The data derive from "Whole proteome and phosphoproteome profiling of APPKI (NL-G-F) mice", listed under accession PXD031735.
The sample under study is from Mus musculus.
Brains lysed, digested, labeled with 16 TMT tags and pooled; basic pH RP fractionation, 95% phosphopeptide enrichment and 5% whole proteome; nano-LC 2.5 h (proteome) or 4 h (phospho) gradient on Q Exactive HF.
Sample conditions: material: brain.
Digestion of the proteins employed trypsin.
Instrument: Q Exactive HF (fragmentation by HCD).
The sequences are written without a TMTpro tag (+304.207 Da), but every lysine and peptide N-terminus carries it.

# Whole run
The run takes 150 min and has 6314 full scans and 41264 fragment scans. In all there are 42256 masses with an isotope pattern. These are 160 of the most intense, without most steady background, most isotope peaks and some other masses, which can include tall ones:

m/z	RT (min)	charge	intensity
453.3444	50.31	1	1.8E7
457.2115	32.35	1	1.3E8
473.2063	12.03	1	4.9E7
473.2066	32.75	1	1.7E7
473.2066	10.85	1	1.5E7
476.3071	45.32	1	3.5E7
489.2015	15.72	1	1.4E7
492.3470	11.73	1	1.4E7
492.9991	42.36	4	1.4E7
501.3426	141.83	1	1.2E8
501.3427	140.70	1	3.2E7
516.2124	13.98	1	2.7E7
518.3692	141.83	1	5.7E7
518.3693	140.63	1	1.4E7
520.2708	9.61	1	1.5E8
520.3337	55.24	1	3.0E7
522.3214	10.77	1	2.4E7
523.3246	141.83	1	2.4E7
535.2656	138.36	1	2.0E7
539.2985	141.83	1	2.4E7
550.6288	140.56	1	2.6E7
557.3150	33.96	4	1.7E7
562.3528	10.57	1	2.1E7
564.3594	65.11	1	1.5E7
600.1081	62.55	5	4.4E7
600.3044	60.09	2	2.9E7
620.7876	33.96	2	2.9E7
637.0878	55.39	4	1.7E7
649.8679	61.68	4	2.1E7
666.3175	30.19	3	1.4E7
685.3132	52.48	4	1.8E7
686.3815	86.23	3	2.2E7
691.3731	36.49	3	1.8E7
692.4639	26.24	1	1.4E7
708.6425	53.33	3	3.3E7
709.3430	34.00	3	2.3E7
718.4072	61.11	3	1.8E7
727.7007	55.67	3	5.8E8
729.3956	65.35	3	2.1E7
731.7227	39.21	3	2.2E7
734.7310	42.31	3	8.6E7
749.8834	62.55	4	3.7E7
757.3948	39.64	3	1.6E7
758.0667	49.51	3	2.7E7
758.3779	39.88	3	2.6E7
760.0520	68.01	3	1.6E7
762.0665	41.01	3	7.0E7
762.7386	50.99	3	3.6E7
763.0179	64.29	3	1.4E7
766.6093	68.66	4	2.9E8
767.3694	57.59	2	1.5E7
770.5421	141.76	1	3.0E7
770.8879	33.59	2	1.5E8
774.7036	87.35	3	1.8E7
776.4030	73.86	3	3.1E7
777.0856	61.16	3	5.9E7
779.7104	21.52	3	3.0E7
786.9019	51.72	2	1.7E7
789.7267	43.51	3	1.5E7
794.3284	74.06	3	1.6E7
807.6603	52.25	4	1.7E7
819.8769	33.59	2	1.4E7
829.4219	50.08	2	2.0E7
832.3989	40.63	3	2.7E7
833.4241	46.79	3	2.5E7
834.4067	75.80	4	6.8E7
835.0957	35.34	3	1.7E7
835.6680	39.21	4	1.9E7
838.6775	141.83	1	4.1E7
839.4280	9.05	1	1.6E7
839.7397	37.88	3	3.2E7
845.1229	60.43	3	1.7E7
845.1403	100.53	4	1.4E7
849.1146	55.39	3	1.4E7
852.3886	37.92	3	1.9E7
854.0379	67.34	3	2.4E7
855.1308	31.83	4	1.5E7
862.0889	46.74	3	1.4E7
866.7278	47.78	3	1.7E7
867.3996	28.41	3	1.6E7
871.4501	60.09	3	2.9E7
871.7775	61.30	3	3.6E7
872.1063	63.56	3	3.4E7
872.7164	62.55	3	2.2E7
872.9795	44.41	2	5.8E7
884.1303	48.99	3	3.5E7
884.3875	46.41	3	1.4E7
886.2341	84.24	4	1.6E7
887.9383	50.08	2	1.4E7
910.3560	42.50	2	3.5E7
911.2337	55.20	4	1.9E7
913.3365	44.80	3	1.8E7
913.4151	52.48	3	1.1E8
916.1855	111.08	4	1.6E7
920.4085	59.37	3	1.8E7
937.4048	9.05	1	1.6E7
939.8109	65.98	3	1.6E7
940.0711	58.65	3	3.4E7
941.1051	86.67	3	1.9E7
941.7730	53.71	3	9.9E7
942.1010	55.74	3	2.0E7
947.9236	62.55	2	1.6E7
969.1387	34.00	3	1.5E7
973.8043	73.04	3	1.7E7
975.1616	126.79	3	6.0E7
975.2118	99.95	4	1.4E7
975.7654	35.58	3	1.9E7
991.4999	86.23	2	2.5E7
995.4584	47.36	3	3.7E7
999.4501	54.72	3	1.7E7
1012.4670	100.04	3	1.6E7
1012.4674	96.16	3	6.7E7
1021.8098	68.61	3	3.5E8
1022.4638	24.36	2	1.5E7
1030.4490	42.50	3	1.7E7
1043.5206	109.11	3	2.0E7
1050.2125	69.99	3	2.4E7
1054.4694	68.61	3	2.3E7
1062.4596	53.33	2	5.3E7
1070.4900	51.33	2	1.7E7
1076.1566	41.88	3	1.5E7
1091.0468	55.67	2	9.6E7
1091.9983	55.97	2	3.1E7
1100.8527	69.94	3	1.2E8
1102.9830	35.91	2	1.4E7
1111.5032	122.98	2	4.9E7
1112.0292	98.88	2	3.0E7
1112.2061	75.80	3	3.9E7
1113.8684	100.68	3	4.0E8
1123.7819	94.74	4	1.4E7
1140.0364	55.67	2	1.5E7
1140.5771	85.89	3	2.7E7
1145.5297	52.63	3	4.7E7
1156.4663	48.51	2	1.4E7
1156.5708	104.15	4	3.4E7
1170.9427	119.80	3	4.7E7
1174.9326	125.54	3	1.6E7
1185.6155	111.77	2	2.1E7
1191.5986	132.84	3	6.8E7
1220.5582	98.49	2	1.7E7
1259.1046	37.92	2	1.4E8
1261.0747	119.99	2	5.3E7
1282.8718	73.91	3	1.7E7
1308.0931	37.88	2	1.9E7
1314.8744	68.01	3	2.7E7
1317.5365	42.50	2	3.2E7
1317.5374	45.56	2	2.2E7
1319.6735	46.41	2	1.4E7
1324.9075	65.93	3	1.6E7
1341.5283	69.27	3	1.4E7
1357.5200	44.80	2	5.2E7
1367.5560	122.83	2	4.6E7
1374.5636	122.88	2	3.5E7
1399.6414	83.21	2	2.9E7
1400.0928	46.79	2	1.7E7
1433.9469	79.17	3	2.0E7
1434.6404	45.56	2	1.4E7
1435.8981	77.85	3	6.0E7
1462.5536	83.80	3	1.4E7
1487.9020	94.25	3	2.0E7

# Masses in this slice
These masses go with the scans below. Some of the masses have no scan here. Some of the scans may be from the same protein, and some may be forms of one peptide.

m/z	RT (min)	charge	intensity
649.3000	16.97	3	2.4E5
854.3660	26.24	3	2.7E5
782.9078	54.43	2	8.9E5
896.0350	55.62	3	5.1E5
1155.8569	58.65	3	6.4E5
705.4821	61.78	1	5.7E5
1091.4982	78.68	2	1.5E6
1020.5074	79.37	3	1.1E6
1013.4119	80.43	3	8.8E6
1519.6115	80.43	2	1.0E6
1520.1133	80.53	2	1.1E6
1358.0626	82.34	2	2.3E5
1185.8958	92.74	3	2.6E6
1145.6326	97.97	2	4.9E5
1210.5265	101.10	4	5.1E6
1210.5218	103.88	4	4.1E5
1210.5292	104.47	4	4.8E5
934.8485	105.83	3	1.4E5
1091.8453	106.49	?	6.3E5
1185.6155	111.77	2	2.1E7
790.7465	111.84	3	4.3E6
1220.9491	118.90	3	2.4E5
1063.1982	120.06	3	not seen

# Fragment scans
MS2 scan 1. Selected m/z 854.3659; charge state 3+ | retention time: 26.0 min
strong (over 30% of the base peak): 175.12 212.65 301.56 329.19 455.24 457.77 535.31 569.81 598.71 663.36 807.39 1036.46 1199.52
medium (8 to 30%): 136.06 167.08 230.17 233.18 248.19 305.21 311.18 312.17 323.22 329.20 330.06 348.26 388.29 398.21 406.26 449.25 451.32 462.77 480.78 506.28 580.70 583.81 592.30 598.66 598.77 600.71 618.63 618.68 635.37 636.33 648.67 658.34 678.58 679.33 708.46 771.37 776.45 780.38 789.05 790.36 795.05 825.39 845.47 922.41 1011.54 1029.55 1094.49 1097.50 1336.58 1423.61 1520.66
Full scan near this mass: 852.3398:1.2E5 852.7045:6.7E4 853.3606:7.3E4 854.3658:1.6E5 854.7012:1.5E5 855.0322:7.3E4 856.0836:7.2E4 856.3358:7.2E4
Interpreted peaks: y3 at 329.19 | b3 at 663.36 | y8-H3PO4 at 807.39 | y10-H3PO4 at 1036.46 | y1 at 175.12 | y5-H3PO4 at 455.24 | y11-H3PO4 at 1199.52 | b2 at 535.31 | b5-H3PO4 at 845.47 | intact tag at 305.21 | y7-H3PO4 at 679.33 | b1 at 406.26 | y6-H3PO4 at 592.30 | b4 at 776.45 | y9-H3PO4 at 922.41 | a3 at 635.37 | b7-H3PO4 at 1029.55 | b8-H3PO4++ at 583.81 | y13-H3PO4 at 1423.61 | y4-H3PO4 at 398.21 | y12-H3PO4 at 1336.58 | y3-H2O at 311.18 | y14-H3PO4 at 1520.66 | y3-NH3 at 312.17
Peptide matches: {"TEQLS[Phospho]PSHYNDQSHGS[Phospho]PGR": "98%"}

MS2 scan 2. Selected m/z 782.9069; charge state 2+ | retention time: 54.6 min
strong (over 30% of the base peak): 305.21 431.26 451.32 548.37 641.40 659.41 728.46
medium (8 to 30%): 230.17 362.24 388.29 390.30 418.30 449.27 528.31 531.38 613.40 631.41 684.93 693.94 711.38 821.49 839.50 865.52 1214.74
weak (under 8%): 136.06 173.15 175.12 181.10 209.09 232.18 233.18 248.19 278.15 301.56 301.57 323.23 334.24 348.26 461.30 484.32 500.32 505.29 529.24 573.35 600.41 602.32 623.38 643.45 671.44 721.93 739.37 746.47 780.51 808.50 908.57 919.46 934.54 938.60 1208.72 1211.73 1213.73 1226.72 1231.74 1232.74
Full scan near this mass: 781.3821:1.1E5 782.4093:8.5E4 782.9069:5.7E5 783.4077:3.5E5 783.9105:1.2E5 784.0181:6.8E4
Interpreted peaks: y2 at 548.37 | b2-H3PO4 at 431.26 | y1 at 451.32 | b4-H3PO4 at 641.40 | intact tag at 305.21 | y4-H3PO4 at 728.46 | b3-H3PO4 at 528.31 | b1 at 362.24 | y3-H3PO4 at 631.41 | y3-H2O at 711.38 | b4 at 739.37 | y6-H3PO4 at 938.60 | b6-H3PO4 at 919.46 | b2 at 529.24 | a1 at 334.24
Peptide matches: {"GS[Phospho]PLPT[Phospho]PK": "99%"}

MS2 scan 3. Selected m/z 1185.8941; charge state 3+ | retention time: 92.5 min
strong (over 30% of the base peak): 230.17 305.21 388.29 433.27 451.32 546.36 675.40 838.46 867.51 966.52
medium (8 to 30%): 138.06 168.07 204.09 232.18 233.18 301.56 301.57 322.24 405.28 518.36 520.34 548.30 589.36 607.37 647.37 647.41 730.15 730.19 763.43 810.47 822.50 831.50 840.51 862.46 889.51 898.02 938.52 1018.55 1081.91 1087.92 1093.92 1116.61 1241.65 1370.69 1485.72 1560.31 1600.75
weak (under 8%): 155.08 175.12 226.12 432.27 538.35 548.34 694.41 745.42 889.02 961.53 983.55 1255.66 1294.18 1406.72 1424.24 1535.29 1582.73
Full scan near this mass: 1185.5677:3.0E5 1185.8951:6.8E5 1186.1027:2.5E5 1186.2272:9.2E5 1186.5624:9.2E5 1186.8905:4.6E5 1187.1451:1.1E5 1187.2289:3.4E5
Interpreted peaks: b1 at 433.27 | b3 at 675.40 | intact tag at 305.21 | b2 at 546.36 | y1 at 451.32 | b4 at 838.46 | b5 at 966.52 | b9 at 1485.72 | a1 at 405.28 | b10 at 1600.75 | y2-H2O at 520.34 | a2 at 518.36 | b8 at 1370.69 | a5 at 938.52 | a4 at 810.47 | a3 at 647.41 | b7 at 1241.65 | y3-H3PO4 at 607.37 | y2 at 538.35 | y4-H3PO4 at 694.41 | b10-H2O at 1582.73 | internal DK at 548.34
Peptide matches: {"QLEYQQFEDDKLS[Phospho]QRS[Phospho]SS[Phospho]SK": "40%", "QLEYQQFEDDKLS[Phospho]QRS[Phospho]SSS[Phospho]K": "35%", "QLEYQQFEDDKLS[Phospho]QRS[Phospho]S[Phospho]SSK": "10%"}

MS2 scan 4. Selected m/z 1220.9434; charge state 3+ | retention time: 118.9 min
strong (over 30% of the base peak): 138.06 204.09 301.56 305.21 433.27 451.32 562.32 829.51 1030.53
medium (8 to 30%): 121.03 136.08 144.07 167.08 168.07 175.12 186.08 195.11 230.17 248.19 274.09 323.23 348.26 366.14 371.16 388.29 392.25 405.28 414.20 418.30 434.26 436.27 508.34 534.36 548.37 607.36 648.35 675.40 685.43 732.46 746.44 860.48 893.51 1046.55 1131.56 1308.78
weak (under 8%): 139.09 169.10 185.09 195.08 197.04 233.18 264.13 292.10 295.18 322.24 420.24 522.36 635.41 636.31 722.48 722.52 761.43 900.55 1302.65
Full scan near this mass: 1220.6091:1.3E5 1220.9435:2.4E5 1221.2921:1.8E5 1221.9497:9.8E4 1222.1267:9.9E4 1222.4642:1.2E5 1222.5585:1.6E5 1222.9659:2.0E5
Interpreted peaks: b1 at 433.27 | y5-CH4SO at 829.51 | y1 at 451.32 | intact tag at 305.21 | b2 at 562.32 | a1 at 405.28 | b3 at 675.40 | y5 at 893.51 | b4 at 746.44 | y10-CH4SO at 1308.78 | b5 at 860.48 | y4-CH4SO at 732.46 | b8-H3PO4 at 1131.56 | y2-CH4SO at 534.36 | y6-CH4SO at 900.55 | y3-CH4SO at 635.41
Peptide matches: {"QELANSS[Phospho]DVTLPDRPLS[Phospho]PPLTAPPTM[Oxidation]K with an M+1 precursor": "20%", "QELANS[Phospho]SDVTLPDRPLS[Phospho]PPLTAPPTM[Oxidation]K with an M+1 precursor": "15%", "QELANSS[Phospho]DVT[Phospho]LPDRPLSPPLTAPPTM[Oxidation]K with an M+1 precursor": "10%", "QELANS[Phospho]SDVT[Phospho]LPDRPLSPPLTAPPTM[Oxidation]K with an M+1 precursor": "10%"}

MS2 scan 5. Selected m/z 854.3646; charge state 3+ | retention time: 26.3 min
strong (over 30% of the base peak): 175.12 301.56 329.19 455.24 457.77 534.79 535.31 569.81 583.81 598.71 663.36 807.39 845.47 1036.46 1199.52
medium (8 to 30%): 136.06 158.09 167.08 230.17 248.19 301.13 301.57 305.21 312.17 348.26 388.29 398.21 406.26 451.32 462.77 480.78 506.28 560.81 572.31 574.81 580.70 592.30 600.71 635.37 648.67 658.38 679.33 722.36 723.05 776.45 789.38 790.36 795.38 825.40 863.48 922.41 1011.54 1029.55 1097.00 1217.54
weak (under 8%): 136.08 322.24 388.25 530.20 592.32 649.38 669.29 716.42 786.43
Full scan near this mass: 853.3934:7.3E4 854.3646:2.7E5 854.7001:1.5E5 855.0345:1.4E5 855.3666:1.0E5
Same precursor as scan 1 and at about the same time. A modification may sit on another residue here, which would move the fragments between the two sites. The peaks in common include scan 1's b1, b2, b3, b4, y1 and y3.
Interpreted peaks: y3 at 329.19 | b3 at 663.36 | b5-H2O at 845.47 | y5-H3PO4 at 455.24 | b2 at 535.31 | y1 at 175.12 | y8-H3PO4 at 807.39 | y10-H3PO4 at 1036.46 | y11-H3PO4 at 1199.52 | b8-H3PO4++ at 583.81 | b1 at 406.26 | y6-H3PO4 at 592.30 | y7-H3PO4 at 679.33 | b7-H3PO4 at 1029.55 | intact tag at 305.21 | b4 at 776.45 | y4-H3PO4 at 398.21 | y9-H3PO4 at 922.41 | a3 at 635.37 | y1-NH3 at 158.09 | b10-H3PO4++ at 722.36 | b5 at 863.48 | internal HY at 301.13 | y3-NH3 at 312.17 | Imm-Y at 136.08 | internal HYND at 530.20
Peptide matches: {"TEQLSPS[Phospho]HYNDQSHGS[Phospho]PGR": "70%", "TEQLS[Phospho]PSHYNDQSHGS[Phospho]PGR": "30%"}

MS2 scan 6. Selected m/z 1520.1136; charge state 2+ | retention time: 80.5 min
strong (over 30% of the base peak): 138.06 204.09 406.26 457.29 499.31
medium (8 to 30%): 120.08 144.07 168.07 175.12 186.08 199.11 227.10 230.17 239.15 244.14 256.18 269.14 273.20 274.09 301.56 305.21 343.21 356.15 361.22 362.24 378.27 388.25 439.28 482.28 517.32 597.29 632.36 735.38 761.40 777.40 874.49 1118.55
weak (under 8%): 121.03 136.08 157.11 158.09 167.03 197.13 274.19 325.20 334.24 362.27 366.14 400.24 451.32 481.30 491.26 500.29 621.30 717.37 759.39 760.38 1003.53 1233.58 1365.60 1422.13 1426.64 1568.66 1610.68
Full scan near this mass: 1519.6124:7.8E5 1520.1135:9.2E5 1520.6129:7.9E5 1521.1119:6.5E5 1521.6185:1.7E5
Interpreted peaks: b1 at 406.26 | y4-H3PO4 at 499.31 | a1 at 378.27 | intact tag at 305.21 | b4 at 761.40 | y2-H3PO4 at 244.14 | y1 at 175.12 | b3 at 632.36 | b7 at 1118.55 | y6-H3PO4 at 777.40 | internal PEE at 356.15 | y4 at 597.29 | b5 at 874.49 | Imm-F at 120.08 | Imm-Y at 136.08 | b6 at 1003.53 | y1-NH3 at 158.09 | b8 at 1233.58 | y3-H3PO4 at 400.24 | y1-H2O at 157.11
Peptide matches: {"TPEELEDDS[Phospho]DFEQEDYDVRS[Phospho]R with an M+1 precursor": "95%"}

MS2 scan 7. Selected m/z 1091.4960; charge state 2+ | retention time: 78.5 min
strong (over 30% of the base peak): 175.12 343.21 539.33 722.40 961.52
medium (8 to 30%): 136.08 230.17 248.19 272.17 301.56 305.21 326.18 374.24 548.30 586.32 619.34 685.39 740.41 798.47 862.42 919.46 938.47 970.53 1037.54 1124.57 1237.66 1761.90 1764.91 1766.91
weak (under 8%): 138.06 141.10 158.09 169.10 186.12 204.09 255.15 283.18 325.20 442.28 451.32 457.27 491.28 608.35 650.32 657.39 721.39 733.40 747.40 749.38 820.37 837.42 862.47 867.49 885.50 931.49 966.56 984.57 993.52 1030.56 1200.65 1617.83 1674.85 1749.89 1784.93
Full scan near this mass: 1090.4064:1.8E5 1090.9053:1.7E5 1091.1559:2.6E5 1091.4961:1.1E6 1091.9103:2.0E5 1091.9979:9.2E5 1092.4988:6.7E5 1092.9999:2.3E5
Interpreted peaks: y8-H3PO4 at 722.40 | y5 at 539.33 | y3 at 343.21 | y1 at 175.12 | y3-NH3 at 326.18 | y10-H3PO4 at 938.47 | intact tag at 305.21 | y12-H3PO4 at 1124.57 | y13-H3PO4 at 1237.66 | y11-H3PO4 at 1037.54 | b4-H3PO4 at 749.38 | internal PA at 169.10 | b3-H3PO4 at 650.32 | y4 at 442.28 | b5-H3PO4 at 862.47 | y8 at 820.37 | y1-NH3 at 158.09 | y9-H3PO4 at 837.42 | y6-H3PO4 at 608.35 | y3-H2O at 325.20 | internal PA-CO at 141.10
Peptide matches: {"S[Phospho]M[Oxidation]EVLSVTDGGS[Phospho]PVPAR": "99%"}

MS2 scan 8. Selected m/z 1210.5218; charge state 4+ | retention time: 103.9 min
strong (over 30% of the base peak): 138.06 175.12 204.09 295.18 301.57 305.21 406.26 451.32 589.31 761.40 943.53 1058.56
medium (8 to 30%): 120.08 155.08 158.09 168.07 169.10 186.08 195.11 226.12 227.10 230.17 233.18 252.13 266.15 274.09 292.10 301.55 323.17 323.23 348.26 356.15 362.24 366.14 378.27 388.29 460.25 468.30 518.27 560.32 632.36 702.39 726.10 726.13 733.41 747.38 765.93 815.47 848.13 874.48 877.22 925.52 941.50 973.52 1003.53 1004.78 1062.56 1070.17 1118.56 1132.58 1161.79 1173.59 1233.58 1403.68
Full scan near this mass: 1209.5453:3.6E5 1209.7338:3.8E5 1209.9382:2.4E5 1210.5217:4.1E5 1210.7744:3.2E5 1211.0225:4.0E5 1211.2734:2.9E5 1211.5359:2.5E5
Interpreted peaks: b1 at 406.26 | b4 at 761.40 | y9 at 943.53 | intact tag at 305.21 | y10 at 1058.56 | y1 at 175.12 | y6 at 589.31 | b5 at 874.48 | y7 at 702.39 | b3 at 632.36 | a1 at 378.27 | b6 at 1003.53 | Imm-F at 120.08 | b8 at 1233.58 | y5 at 518.27 | internal PEE at 356.15 | y11 at 1173.59 | y13 at 1403.68 | b7 at 1118.56 | y8 at 815.47 | y1-NH3 at 158.09 | a4 at 733.41 | y9-H2O at 925.52
Peptide matches: {"TPEELEDDS[Phospho]DFEQEDYDVRSRTS[Phospho]VQTEDDQLIAGQSAR with an M+1 precursor": "15%", "TPEELEDDS[Phospho]DFEQEDYDVRS[Phospho]RTSVQTEDDQLIAGQSAR with an M+1 precursor": "15%", "TPEELEDDS[Phospho]DFEQEDYDVRSRT[Phospho]SVQTEDDQLIAGQSAR with an M+1 precursor": "10%", "TPEELEDDS[Phospho]DFEQEDY[Phospho]DVRSRTSVQTEDDQLIAGQSAR with an M+1 precursor": "10%"}

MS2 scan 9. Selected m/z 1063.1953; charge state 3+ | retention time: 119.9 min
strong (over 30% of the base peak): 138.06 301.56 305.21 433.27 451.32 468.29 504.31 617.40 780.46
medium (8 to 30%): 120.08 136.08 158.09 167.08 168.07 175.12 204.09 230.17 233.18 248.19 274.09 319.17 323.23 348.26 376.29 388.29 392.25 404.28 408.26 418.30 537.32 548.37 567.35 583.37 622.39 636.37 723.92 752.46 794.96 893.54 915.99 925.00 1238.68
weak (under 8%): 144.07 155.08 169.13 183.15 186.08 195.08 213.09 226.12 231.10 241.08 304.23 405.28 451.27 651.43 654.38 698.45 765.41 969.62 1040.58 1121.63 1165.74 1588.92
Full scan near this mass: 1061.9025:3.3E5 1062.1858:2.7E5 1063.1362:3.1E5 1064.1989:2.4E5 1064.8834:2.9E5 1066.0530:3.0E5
Interpreted peaks: y4 at 468.29 | b3 at 617.40 | b4 at 780.46 | intact tag at 305.21 | b1 at 433.27 | b2 at 504.31 | y1 at 175.12 | y8-H3PO4++ at 583.37 | Imm-F at 120.08 | Imm-Y at 136.08 | b5 at 893.54 | y5-H3PO4 at 537.32 | y1-NH3 at 158.09 | a4 at 752.46 | b8-CH4SO at 1238.68 | y8-H3PO4 at 1165.74 | a1 at 405.28 | y4-NH3 at 451.27 | y6-H3PO4 at 969.62 | b6 at 1040.58
Peptide matches: {"QALYLM[Oxidation]FDTPQES[Phospho]PVKS[Phospho]PPVR": "75%", "QALYLM[Oxidation]FDT[Phospho]PQESPVKS[Phospho]PPVR": "25%"}

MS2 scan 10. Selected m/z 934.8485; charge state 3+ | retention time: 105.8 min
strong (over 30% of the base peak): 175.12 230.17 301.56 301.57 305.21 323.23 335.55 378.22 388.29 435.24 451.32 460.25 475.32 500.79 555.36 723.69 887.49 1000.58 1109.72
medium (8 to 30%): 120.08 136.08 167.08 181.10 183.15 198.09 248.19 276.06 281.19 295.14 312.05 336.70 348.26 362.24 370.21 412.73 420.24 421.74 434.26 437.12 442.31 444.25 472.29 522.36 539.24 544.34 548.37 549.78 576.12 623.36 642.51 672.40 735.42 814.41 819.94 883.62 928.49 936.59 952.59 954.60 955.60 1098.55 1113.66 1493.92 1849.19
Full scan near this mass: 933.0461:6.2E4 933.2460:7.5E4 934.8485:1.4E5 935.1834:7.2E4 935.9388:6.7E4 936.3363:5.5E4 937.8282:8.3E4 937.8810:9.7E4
Interpreted peaks: y1 at 451.32 | y4++ at 555.36 | intact tag at 305.21 | b7-H3PO4 at 1000.58 | b6-H3PO4 at 887.49 | b2 at 475.32 | y4 at 1109.72 | b1 at 362.24 | y2++ at 442.31 | y2 at 883.62 | b4-H3PO4 at 672.40 | b8-H3PO4 at 1113.66 | b3-H3PO4 at 544.34 | y8-H3PO4 at 1493.92 | b7 at 1098.55
Peptide matches: {"GIS[Phospho]QTNLITTVT[Phospho]PEKK": "60%", "GISQT[Phospho]NLITTVT[Phospho]PEKK": "15%", "GIS[Phospho]QTNLITT[Phospho]VTPEKK": "10%", "GIS[Phospho]QTNLIT[Phospho]TVTPEKK": "5%"}

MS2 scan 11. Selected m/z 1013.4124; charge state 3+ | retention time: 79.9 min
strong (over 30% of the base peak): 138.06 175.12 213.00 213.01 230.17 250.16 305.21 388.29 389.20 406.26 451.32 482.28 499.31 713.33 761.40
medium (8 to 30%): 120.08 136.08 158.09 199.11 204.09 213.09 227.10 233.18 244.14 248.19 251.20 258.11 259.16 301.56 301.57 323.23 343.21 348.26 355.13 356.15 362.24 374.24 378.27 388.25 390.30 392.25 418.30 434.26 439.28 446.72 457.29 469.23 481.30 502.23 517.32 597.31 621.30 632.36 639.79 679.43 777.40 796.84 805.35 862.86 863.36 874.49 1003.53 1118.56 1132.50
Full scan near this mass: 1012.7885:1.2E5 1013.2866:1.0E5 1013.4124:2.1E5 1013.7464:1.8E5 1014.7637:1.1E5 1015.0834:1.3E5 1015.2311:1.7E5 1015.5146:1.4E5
Interpreted peaks: b1 at 406.26 | y4-H3PO4++ at 250.16 | y4-H3PO4 at 499.31 | intact tag at 305.21 | y11-H3PO4++ at 713.33 | b4 at 761.40 | y1 at 175.12 | y6-H3PO4++ at 389.20 | Imm-Y at 136.08 | y2-H3PO4 at 244.14 | y6-H3PO4 at 777.40 | b6 at 1003.53 | internal PEE at 356.15 | b5 at 874.49 | a1 at 378.27 | b3 at 632.36 | y7-H3PO4++ at 446.72 | internal PE at 227.10 | Imm-F at 120.08 | internal PE-CO at 199.11 | b7 at 1118.56 | y1-NH3 at 158.09 | internal PEEL at 469.23 | y10-H3PO4++ at 639.79 | internal EQ at 258.11
Peptide matches: {"TPEELEDDS[Phospho]DFEQEDYDVRS[Phospho]R": "99%"}

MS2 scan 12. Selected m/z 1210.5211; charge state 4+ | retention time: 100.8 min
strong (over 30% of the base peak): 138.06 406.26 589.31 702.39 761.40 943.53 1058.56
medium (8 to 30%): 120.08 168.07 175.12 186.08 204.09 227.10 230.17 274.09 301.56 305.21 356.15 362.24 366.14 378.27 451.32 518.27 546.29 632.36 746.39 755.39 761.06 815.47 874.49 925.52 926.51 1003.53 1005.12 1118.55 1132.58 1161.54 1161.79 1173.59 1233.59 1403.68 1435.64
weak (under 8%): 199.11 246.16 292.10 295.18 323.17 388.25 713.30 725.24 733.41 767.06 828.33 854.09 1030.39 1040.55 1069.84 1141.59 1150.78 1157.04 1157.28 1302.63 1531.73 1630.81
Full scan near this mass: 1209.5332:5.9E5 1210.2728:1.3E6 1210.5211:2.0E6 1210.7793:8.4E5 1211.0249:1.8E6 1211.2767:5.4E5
Interpreted peaks: b1 at 406.26 | b4 at 761.40 | y9 at 943.53 | y10 at 1058.56 | y6 at 589.31 | y7 at 702.39 | y5 at 518.27 | b3 at 632.36 | b5 at 874.49 | b6 at 1003.53 | y1 at 175.12 | b10 at 1435.64 | intact tag at 305.21 | b7 at 1118.55 | y8 at 815.47 | y11 at 1173.59 | y9-NH3 at 926.51 | internal PEE at 356.15 | a1 at 378.27 | y13 at 1403.68 | b8 at 1233.59 | Imm-F at 120.08 | y9-H2O at 925.52 | internal PE at 227.10 | internal PEELED at 713.30 | y12 at 1302.63 | y15 at 1630.81 | internal PE-CO at 199.11 | y2 at 246.16 | a4 at 733.41 | y10-H2O at 1040.55 | y14 at 1531.73
Peptide matches: {"TPEELEDDSDFEQEDYDVRS[Phospho]RTS[Phospho]VQTEDDQLIAGQSAR with an M+1 precursor": "15%", "TPEELEDDSDFEQEDY[Phospho]DVRS[Phospho]RTSVQTEDDQLIAGQSAR with an M+1 precursor": "15%", "TPEELEDDSDFEQEDY[Phospho]DVRSRTS[Phospho]VQTEDDQLIAGQSAR with an M+1 precursor": "10%", "TPEELEDDSDFEQ[Deamidated]EDYDVRS[Phospho]RT[Phospho]SVQTEDDQLIAGQSAR": "10%"}

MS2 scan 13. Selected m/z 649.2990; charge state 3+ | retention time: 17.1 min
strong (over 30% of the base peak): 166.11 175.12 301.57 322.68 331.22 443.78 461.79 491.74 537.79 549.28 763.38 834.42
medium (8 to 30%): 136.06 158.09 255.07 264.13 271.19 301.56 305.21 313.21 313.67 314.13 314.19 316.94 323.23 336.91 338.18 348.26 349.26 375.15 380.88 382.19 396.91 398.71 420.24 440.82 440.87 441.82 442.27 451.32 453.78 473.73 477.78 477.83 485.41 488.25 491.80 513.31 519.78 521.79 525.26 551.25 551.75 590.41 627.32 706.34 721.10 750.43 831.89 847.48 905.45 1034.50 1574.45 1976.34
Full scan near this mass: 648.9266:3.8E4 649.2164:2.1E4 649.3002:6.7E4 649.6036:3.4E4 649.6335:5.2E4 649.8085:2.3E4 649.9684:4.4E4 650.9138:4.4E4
Interpreted peaks: y1 at 175.12 | b4 at 763.38 | b2 at 549.28 | y2++ at 166.11 | y2 at 331.22 | y5++ at 322.68 | b5 at 834.42 | intact tag at 305.21 | b1 at 420.24 | b6 at 905.45 | y2-NH3 at 314.19 | b7 at 1034.50 | y2-H2O at 313.21 | y1-NH3 at 158.09 | y5-H2O++ at 313.67 | y5-NH3 at 627.32 | internal PTD at 314.13
Peptide matches: {"DEVDAAEST[Phospho]PTDRR": "75%", "DEVDAAES[Phospho]TPTDRR": "20%"}

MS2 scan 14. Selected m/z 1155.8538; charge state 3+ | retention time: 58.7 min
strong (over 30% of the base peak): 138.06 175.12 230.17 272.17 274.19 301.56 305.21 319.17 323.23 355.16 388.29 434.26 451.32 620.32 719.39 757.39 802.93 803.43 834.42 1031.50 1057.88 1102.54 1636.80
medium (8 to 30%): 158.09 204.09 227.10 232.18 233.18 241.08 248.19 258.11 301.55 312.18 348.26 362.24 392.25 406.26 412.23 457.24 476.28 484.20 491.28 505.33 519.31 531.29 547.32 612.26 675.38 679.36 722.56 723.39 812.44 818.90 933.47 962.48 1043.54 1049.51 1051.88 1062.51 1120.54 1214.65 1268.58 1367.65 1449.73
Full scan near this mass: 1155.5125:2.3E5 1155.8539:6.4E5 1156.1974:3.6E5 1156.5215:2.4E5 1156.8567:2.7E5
Interpreted peaks: y1 at 175.12 | b5 at 834.42 | b3 at 620.32 | intact tag at 305.21 | y15-H3PO4 at 1636.80 | b4 at 719.39 | b7-H2O at 1031.50 | b8-H2O at 1102.54 | internal PEQ at 355.16 | b8 at 1120.54 | y11-H3PO4 at 1268.58 | b2 at 491.28 | y1-NH3 at 158.09 | y8 at 933.47 | b6 at 962.48 | b7 at 1049.51 | internal PEQE at 484.20 | y15-H3PO4++ at 818.90 | y9 at 1062.51 | y12-H3PO4 at 1367.65 | y6 at 675.38 | y5 at 547.32 | y4 at 476.28 | internal PEQEQ at 612.26 | b1 at 362.24
Peptide matches: {"GEEVDQSAPEQEQPATVS[Phospho]HEEEQASTIR": "90%"}

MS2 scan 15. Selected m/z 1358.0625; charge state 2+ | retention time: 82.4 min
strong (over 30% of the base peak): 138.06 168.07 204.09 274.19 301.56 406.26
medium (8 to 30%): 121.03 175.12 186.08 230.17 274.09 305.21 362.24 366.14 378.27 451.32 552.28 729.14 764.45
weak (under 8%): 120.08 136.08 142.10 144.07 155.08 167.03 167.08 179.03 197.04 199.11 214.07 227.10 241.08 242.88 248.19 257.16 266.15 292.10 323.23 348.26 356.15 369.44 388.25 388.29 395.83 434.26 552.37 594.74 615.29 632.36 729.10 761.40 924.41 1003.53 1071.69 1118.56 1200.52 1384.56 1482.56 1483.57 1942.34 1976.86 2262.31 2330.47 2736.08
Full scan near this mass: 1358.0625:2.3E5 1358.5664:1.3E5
Against scan 11, the neutral mass is about 323.10 Da lighter. The peaks in common include scan 11's b1, b3, b4, b6, b7 and y1.
Interpreted peaks: y2 at 274.19 | b1 at 406.26 | intact tag at 305.21 | y1 at 175.12 | y4 at 552.28 | a1 at 378.27 | b3 at 632.36 | y2-NH3 at 257.16 | y11-H3PO4 at 1384.56 | y9 at 1200.52 | Imm-Y at 136.08 | internal PEE at 356.15 | y7 at 924.41 | b4 at 761.40 | Imm-F at 120.08 | b6 at 1003.53 | b7 at 1118.56
Peptide matches: {"TPEELEDDS[Phospho]DFEQEDYDVR": "99%"}

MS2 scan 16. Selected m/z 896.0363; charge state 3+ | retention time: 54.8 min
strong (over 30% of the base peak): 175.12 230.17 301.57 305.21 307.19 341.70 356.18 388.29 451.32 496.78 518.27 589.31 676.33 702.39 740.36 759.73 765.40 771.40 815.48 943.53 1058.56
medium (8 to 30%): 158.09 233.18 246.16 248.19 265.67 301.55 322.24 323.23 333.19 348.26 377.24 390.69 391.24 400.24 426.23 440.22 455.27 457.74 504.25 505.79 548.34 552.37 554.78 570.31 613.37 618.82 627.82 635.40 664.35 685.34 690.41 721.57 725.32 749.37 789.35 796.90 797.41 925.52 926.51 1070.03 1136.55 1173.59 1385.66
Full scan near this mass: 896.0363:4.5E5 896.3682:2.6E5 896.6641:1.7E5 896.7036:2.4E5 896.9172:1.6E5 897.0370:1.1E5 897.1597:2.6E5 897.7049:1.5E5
Interpreted peaks: y6 at 589.31 | y9 at 943.53 | y7 at 702.39 | y5 at 518.27 | intact tag at 305.21 | y10 at 1058.56 | y1 at 175.12 | y8 at 815.48 | b3-H3PO4++ at 356.18 | y13-H3PO4 at 1385.66 | y9-NH3 at 926.51 | y1-NH3 at 158.09 | y11 at 1173.59 | b2-H3PO4++ at 265.67 | y2 at 246.16 | y9-H2O at 925.52 | y3 at 333.19
Peptide matches: {"S[Phospho]RT[Phospho]S[Phospho]VQT[Phospho]EDDQLIAGQSAR": "90%"}

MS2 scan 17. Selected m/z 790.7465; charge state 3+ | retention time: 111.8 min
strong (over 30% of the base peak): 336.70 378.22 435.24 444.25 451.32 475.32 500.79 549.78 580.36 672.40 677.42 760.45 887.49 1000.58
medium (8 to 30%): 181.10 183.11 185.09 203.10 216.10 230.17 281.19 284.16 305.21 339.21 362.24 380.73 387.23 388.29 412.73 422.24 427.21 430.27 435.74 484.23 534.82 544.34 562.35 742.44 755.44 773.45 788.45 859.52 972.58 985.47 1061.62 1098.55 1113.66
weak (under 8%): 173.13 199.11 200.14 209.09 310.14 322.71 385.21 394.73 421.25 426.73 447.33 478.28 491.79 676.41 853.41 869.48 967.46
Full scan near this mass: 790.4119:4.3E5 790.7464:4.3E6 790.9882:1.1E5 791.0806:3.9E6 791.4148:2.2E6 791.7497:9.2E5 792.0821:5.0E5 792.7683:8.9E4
Interpreted peaks: y3 at 677.42 | y1 at 451.32 | y4-H3PO4 at 760.45 | b6-H3PO4 at 887.49 | b7-H3PO4 at 1000.58 | b4-H3PO4 at 672.40 | y2 at 580.36 | b2 at 475.32 | y3++ at 339.21 | y4-H3PO4++ at 380.73 | b6 at 985.47 | b1 at 362.24 | b3-H3PO4 at 544.34 | y2-H2O at 562.35 | y5-H3PO4 at 859.52 | y5-H3PO4++ at 430.27 | intact tag at 305.21 | internal TT-H2O at 185.09 | b8-H3PO4 at 1113.66 | internal TT at 203.10 | y7-H3PO4 at 1061.62 | b7 at 1098.55 | b5-H3PO4 at 773.45 | internal TN at 216.10 | a2 at 447.33 | b6-H2O at 967.46 | b5-H2O at 853.41
Peptide matches: {"GIS[Phospho]QTNLITTVT[Phospho]PEK": "98%"}

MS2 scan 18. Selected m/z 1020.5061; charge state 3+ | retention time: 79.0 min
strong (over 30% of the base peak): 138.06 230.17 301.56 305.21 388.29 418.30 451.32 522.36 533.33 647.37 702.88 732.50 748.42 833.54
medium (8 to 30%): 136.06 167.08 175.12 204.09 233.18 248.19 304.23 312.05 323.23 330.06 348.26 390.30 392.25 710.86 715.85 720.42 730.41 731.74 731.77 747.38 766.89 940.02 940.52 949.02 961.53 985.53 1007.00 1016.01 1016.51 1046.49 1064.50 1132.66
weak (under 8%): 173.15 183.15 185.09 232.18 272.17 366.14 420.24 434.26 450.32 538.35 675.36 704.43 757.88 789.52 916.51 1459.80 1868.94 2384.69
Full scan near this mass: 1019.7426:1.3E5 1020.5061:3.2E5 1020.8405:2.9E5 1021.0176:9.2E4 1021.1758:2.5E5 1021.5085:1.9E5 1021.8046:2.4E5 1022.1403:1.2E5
Interpreted peaks: y1 at 451.32 | y2 at 522.36 | intact tag at 305.21 | b2 at 533.33 | b4 at 748.42 | y4 at 732.50 | b3 at 647.37 | y5 at 833.54 | b1 at 418.30 | b7-H3PO4 at 985.53 | y8 at 1132.66 | a4 at 720.42 | y11++ at 730.41 | y15-H3PO4++ isotope at 940.52 | a1 at 390.30 | y15-H3PO4++ at 940.02 | internal PS-H2O at 167.08 | internal PS at 185.09 | y11 at 1459.80 | b6 at 916.51
Peptide matches: {"LDNTPAS[Phospho]PPRS[Phospho]PTEPSDTPIAK": "70%", "LDNTPAS[Phospho]PPRSPT[Phospho]EPSDTPIAK": "25%"}

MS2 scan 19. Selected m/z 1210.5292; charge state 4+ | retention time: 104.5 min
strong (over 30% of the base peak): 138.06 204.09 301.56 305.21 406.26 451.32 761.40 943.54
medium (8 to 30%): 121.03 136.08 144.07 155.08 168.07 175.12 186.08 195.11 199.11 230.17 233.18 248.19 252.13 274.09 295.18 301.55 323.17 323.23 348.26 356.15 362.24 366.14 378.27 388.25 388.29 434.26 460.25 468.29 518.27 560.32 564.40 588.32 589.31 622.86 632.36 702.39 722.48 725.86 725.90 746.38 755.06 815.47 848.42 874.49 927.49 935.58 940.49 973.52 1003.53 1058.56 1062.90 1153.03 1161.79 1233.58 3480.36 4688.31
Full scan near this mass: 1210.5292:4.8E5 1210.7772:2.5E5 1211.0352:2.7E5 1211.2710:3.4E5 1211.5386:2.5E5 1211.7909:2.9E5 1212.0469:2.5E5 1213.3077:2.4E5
Interpreted peaks: b1 at 406.26 | b4 at 761.40 | y9 at 943.54 | intact tag at 305.21 | y10 at 1058.56 | y1 at 175.12 | y6 at 589.31 | internal PEE at 356.15 | a1 at 378.27 | y8 at 815.47 | b3 at 632.36 | y7 at 702.39 | y5 at 518.27 | b6 at 1003.53 | Imm-Y at 136.08 | b8 at 1233.58 | b5 at 874.49
Peptide matches: {"TPEELEDDS[Phospho]DFEQEDYDVRSRTS[Phospho]VQTEDDQLIAGQSAR with an M+1 precursor": "10%", "TPEELEDDS[Phospho]DFEQEDYDVRS[Phospho]RTSVQTEDDQLIAGQSAR with an M+1 precursor": "10%", "TPEELEDDS[Phospho]DFEQEDYDVRSRTSVQT[Phospho]EDDQLIAGQSAR with an M+1 precursor": "10%", "TPEELEDDS[Phospho]DFEQEDYDVRSRT[Phospho]SVQTEDDQLIAGQSAR with an M+1 precursor": "10%"}

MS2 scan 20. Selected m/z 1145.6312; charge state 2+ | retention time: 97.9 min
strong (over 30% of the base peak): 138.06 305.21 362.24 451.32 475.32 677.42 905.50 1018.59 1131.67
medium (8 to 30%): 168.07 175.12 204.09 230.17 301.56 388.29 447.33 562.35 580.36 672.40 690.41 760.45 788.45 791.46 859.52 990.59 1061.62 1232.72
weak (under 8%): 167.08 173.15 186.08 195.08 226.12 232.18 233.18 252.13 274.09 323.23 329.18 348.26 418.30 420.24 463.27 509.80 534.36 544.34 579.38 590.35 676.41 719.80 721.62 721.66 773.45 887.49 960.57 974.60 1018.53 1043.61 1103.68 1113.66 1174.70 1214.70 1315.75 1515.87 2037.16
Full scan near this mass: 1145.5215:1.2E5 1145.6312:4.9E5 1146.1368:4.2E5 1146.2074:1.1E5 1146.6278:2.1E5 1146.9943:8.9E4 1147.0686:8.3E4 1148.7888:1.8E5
Relative to scan 17, this peptide measures about 79.97 Da lighter. Shared peaks include that scan's b1, b2, y1, y2 and y3. Shifted by that mass: scan 17's b6 to 905.50, b7 to 1018.59.
Interpreted peaks: y3 at 677.42 | y1 at 451.32 | b7 at 1018.59 | b6 at 905.50 | b1 at 362.24 | b2 at 475.32 | b8 at 1131.67 | intact tag at 305.21 | b3 at 562.35 | y4-H3PO4 at 760.45 | y7-H3PO4 at 1061.62 | b4 at 690.41 | a2 at 447.33 | b5 at 791.46 | b9 at 1232.72 | a7 at 990.59 | y2 at 580.36 | y5-H3PO4 at 859.52 | b4-H2O at 672.40 | y6-H3PO4 at 960.57 | b6-H2O at 887.49 | a8 at 1103.68 | b10-H2O at 1315.75 | a3 at 534.36 | b8-H2O at 1113.66 | y8-H3PO4 at 1174.70 | internal ISQ at 329.18 | b9-H2O at 1214.70 | b3-H2O at 544.34 | b12-H3PO4 at 1515.87 | b5-H2O at 773.45
Peptide matches: {"GISQTNLITTVT[Phospho]PEK": "98%"}

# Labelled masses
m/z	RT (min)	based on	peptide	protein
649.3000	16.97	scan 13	DEVDAAEST[Phospho]PTDRR (site uncertain)	Epb41l3
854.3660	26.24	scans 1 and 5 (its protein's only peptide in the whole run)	TEQLS[Phospho]PSHYNDQSHGS[Phospho]PGR	Sox8 (rests on one peptide)
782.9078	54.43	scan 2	GS[Phospho]PLPT[Phospho]PK	Brsk2
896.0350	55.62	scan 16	S[Phospho]RT[Phospho]S[Phospho]VQT[Phospho]EDDQLIAGQSAR	Ctnna2 (or a close relative)
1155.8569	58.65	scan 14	GEEVDQSAPEQEQPATVS[Phospho]HEEEQASTIR	Epb41l3
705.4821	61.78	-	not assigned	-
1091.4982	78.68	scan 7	S[Phospho]M[Oxidation]EVLSVTDGGS[Phospho]PVPAR	Brsk2
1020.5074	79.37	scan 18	LDNTPAS[Phospho]PPRS[Phospho]PTEPSDTPIAK (site uncertain)	Tacc2
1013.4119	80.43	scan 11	TPEELEDDS[Phospho]DFEQEDYDVRS[Phospho]R	Ctnna2
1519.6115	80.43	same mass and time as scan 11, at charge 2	TPEELEDDS[Phospho]DFEQEDYDVRS[Phospho]R	Ctnna2
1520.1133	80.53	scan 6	TPEELEDDS[Phospho]DFEQEDYDVRS[Phospho]R with an M+1 precursor	Ctnna2
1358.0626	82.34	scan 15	TPEELEDDS[Phospho]DFEQEDYDVR	Ctnna2
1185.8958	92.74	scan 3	QLEYQQFEDDKLS[Phospho]QRS[Phospho]SS[Phospho]SK (site uncertain)	Epb41l3
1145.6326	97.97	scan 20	GISQTNLITTVT[Phospho]PEK	Epb41l3
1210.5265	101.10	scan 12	TPEELEDDSDFEQEDYDVRS[Phospho]RTS[Phospho]VQTEDDQLIAGQSAR with an M+1 precursor (only a guess)	Ctnna2, if the peptide is right
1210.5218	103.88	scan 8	TPEELEDDS[Phospho]DFEQEDYDVRSRTS[Phospho]VQTEDDQLIAGQSAR with an M+1 precursor (only a guess)	Ctnna2, if the peptide is right
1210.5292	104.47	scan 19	TPEELEDDS[Phospho]DFEQEDYDVRSRTS[Phospho]VQTEDDQLIAGQSAR with an M+1 precursor (only a guess)	Ctnna2, if the peptide is right
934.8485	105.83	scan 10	GIS[Phospho]QTNLITTVT[Phospho]PEKK (site uncertain)	Epb41l3
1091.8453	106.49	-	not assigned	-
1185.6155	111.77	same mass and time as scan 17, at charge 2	GIS[Phospho]QTNLITTVT[Phospho]PEK	Epb41l3
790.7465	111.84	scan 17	GIS[Phospho]QTNLITTVT[Phospho]PEK	Epb41l3
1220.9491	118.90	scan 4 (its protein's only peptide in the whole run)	QELANSS[Phospho]DVTLPDRPLS[Phospho]PPLTAPPTM[Oxidation]K with an M+1 precursor (only a guess)	Rap1gap2, if the peptide is right (rests on one peptide)
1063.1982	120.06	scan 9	QALYLM[Oxidation]FDTPQES[Phospho]PVKS[Phospho]PPVR (site uncertain)	Tacc2

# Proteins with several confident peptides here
- Scans 2 and 7: 2 peptides of Serine/threonine-protein kinase BRSK2 (Brsk2, Q69Z98). These scans cover residues 383-399 and 439-446 of its 735 residues.
- Scans 3, 10, 13, 14, 17 and 20: 5 peptides of Band 4.1-like protein 3 (Epb41l3, Q9WV92). These scans cover residues 84-103, 484-499, 717-730 and 750-777 of its 929 residues.
- Scans 6, 11, 15 and 16: 3 peptides of Catenin alpha-2 (Ctnna2, Q61301). These scans cover residues 632-669 of its 953 residues. 1 of the peptides could also come from a close relative. Scans 8, 12 and 19 may belong here too.
- Scans 9 and 18: 2 peptides of Transforming acidic coiled-coil-containing protein 2 (Tacc2, Q9JJG0). These scans cover residues 504-525 and 747-767 of its 1149 residues.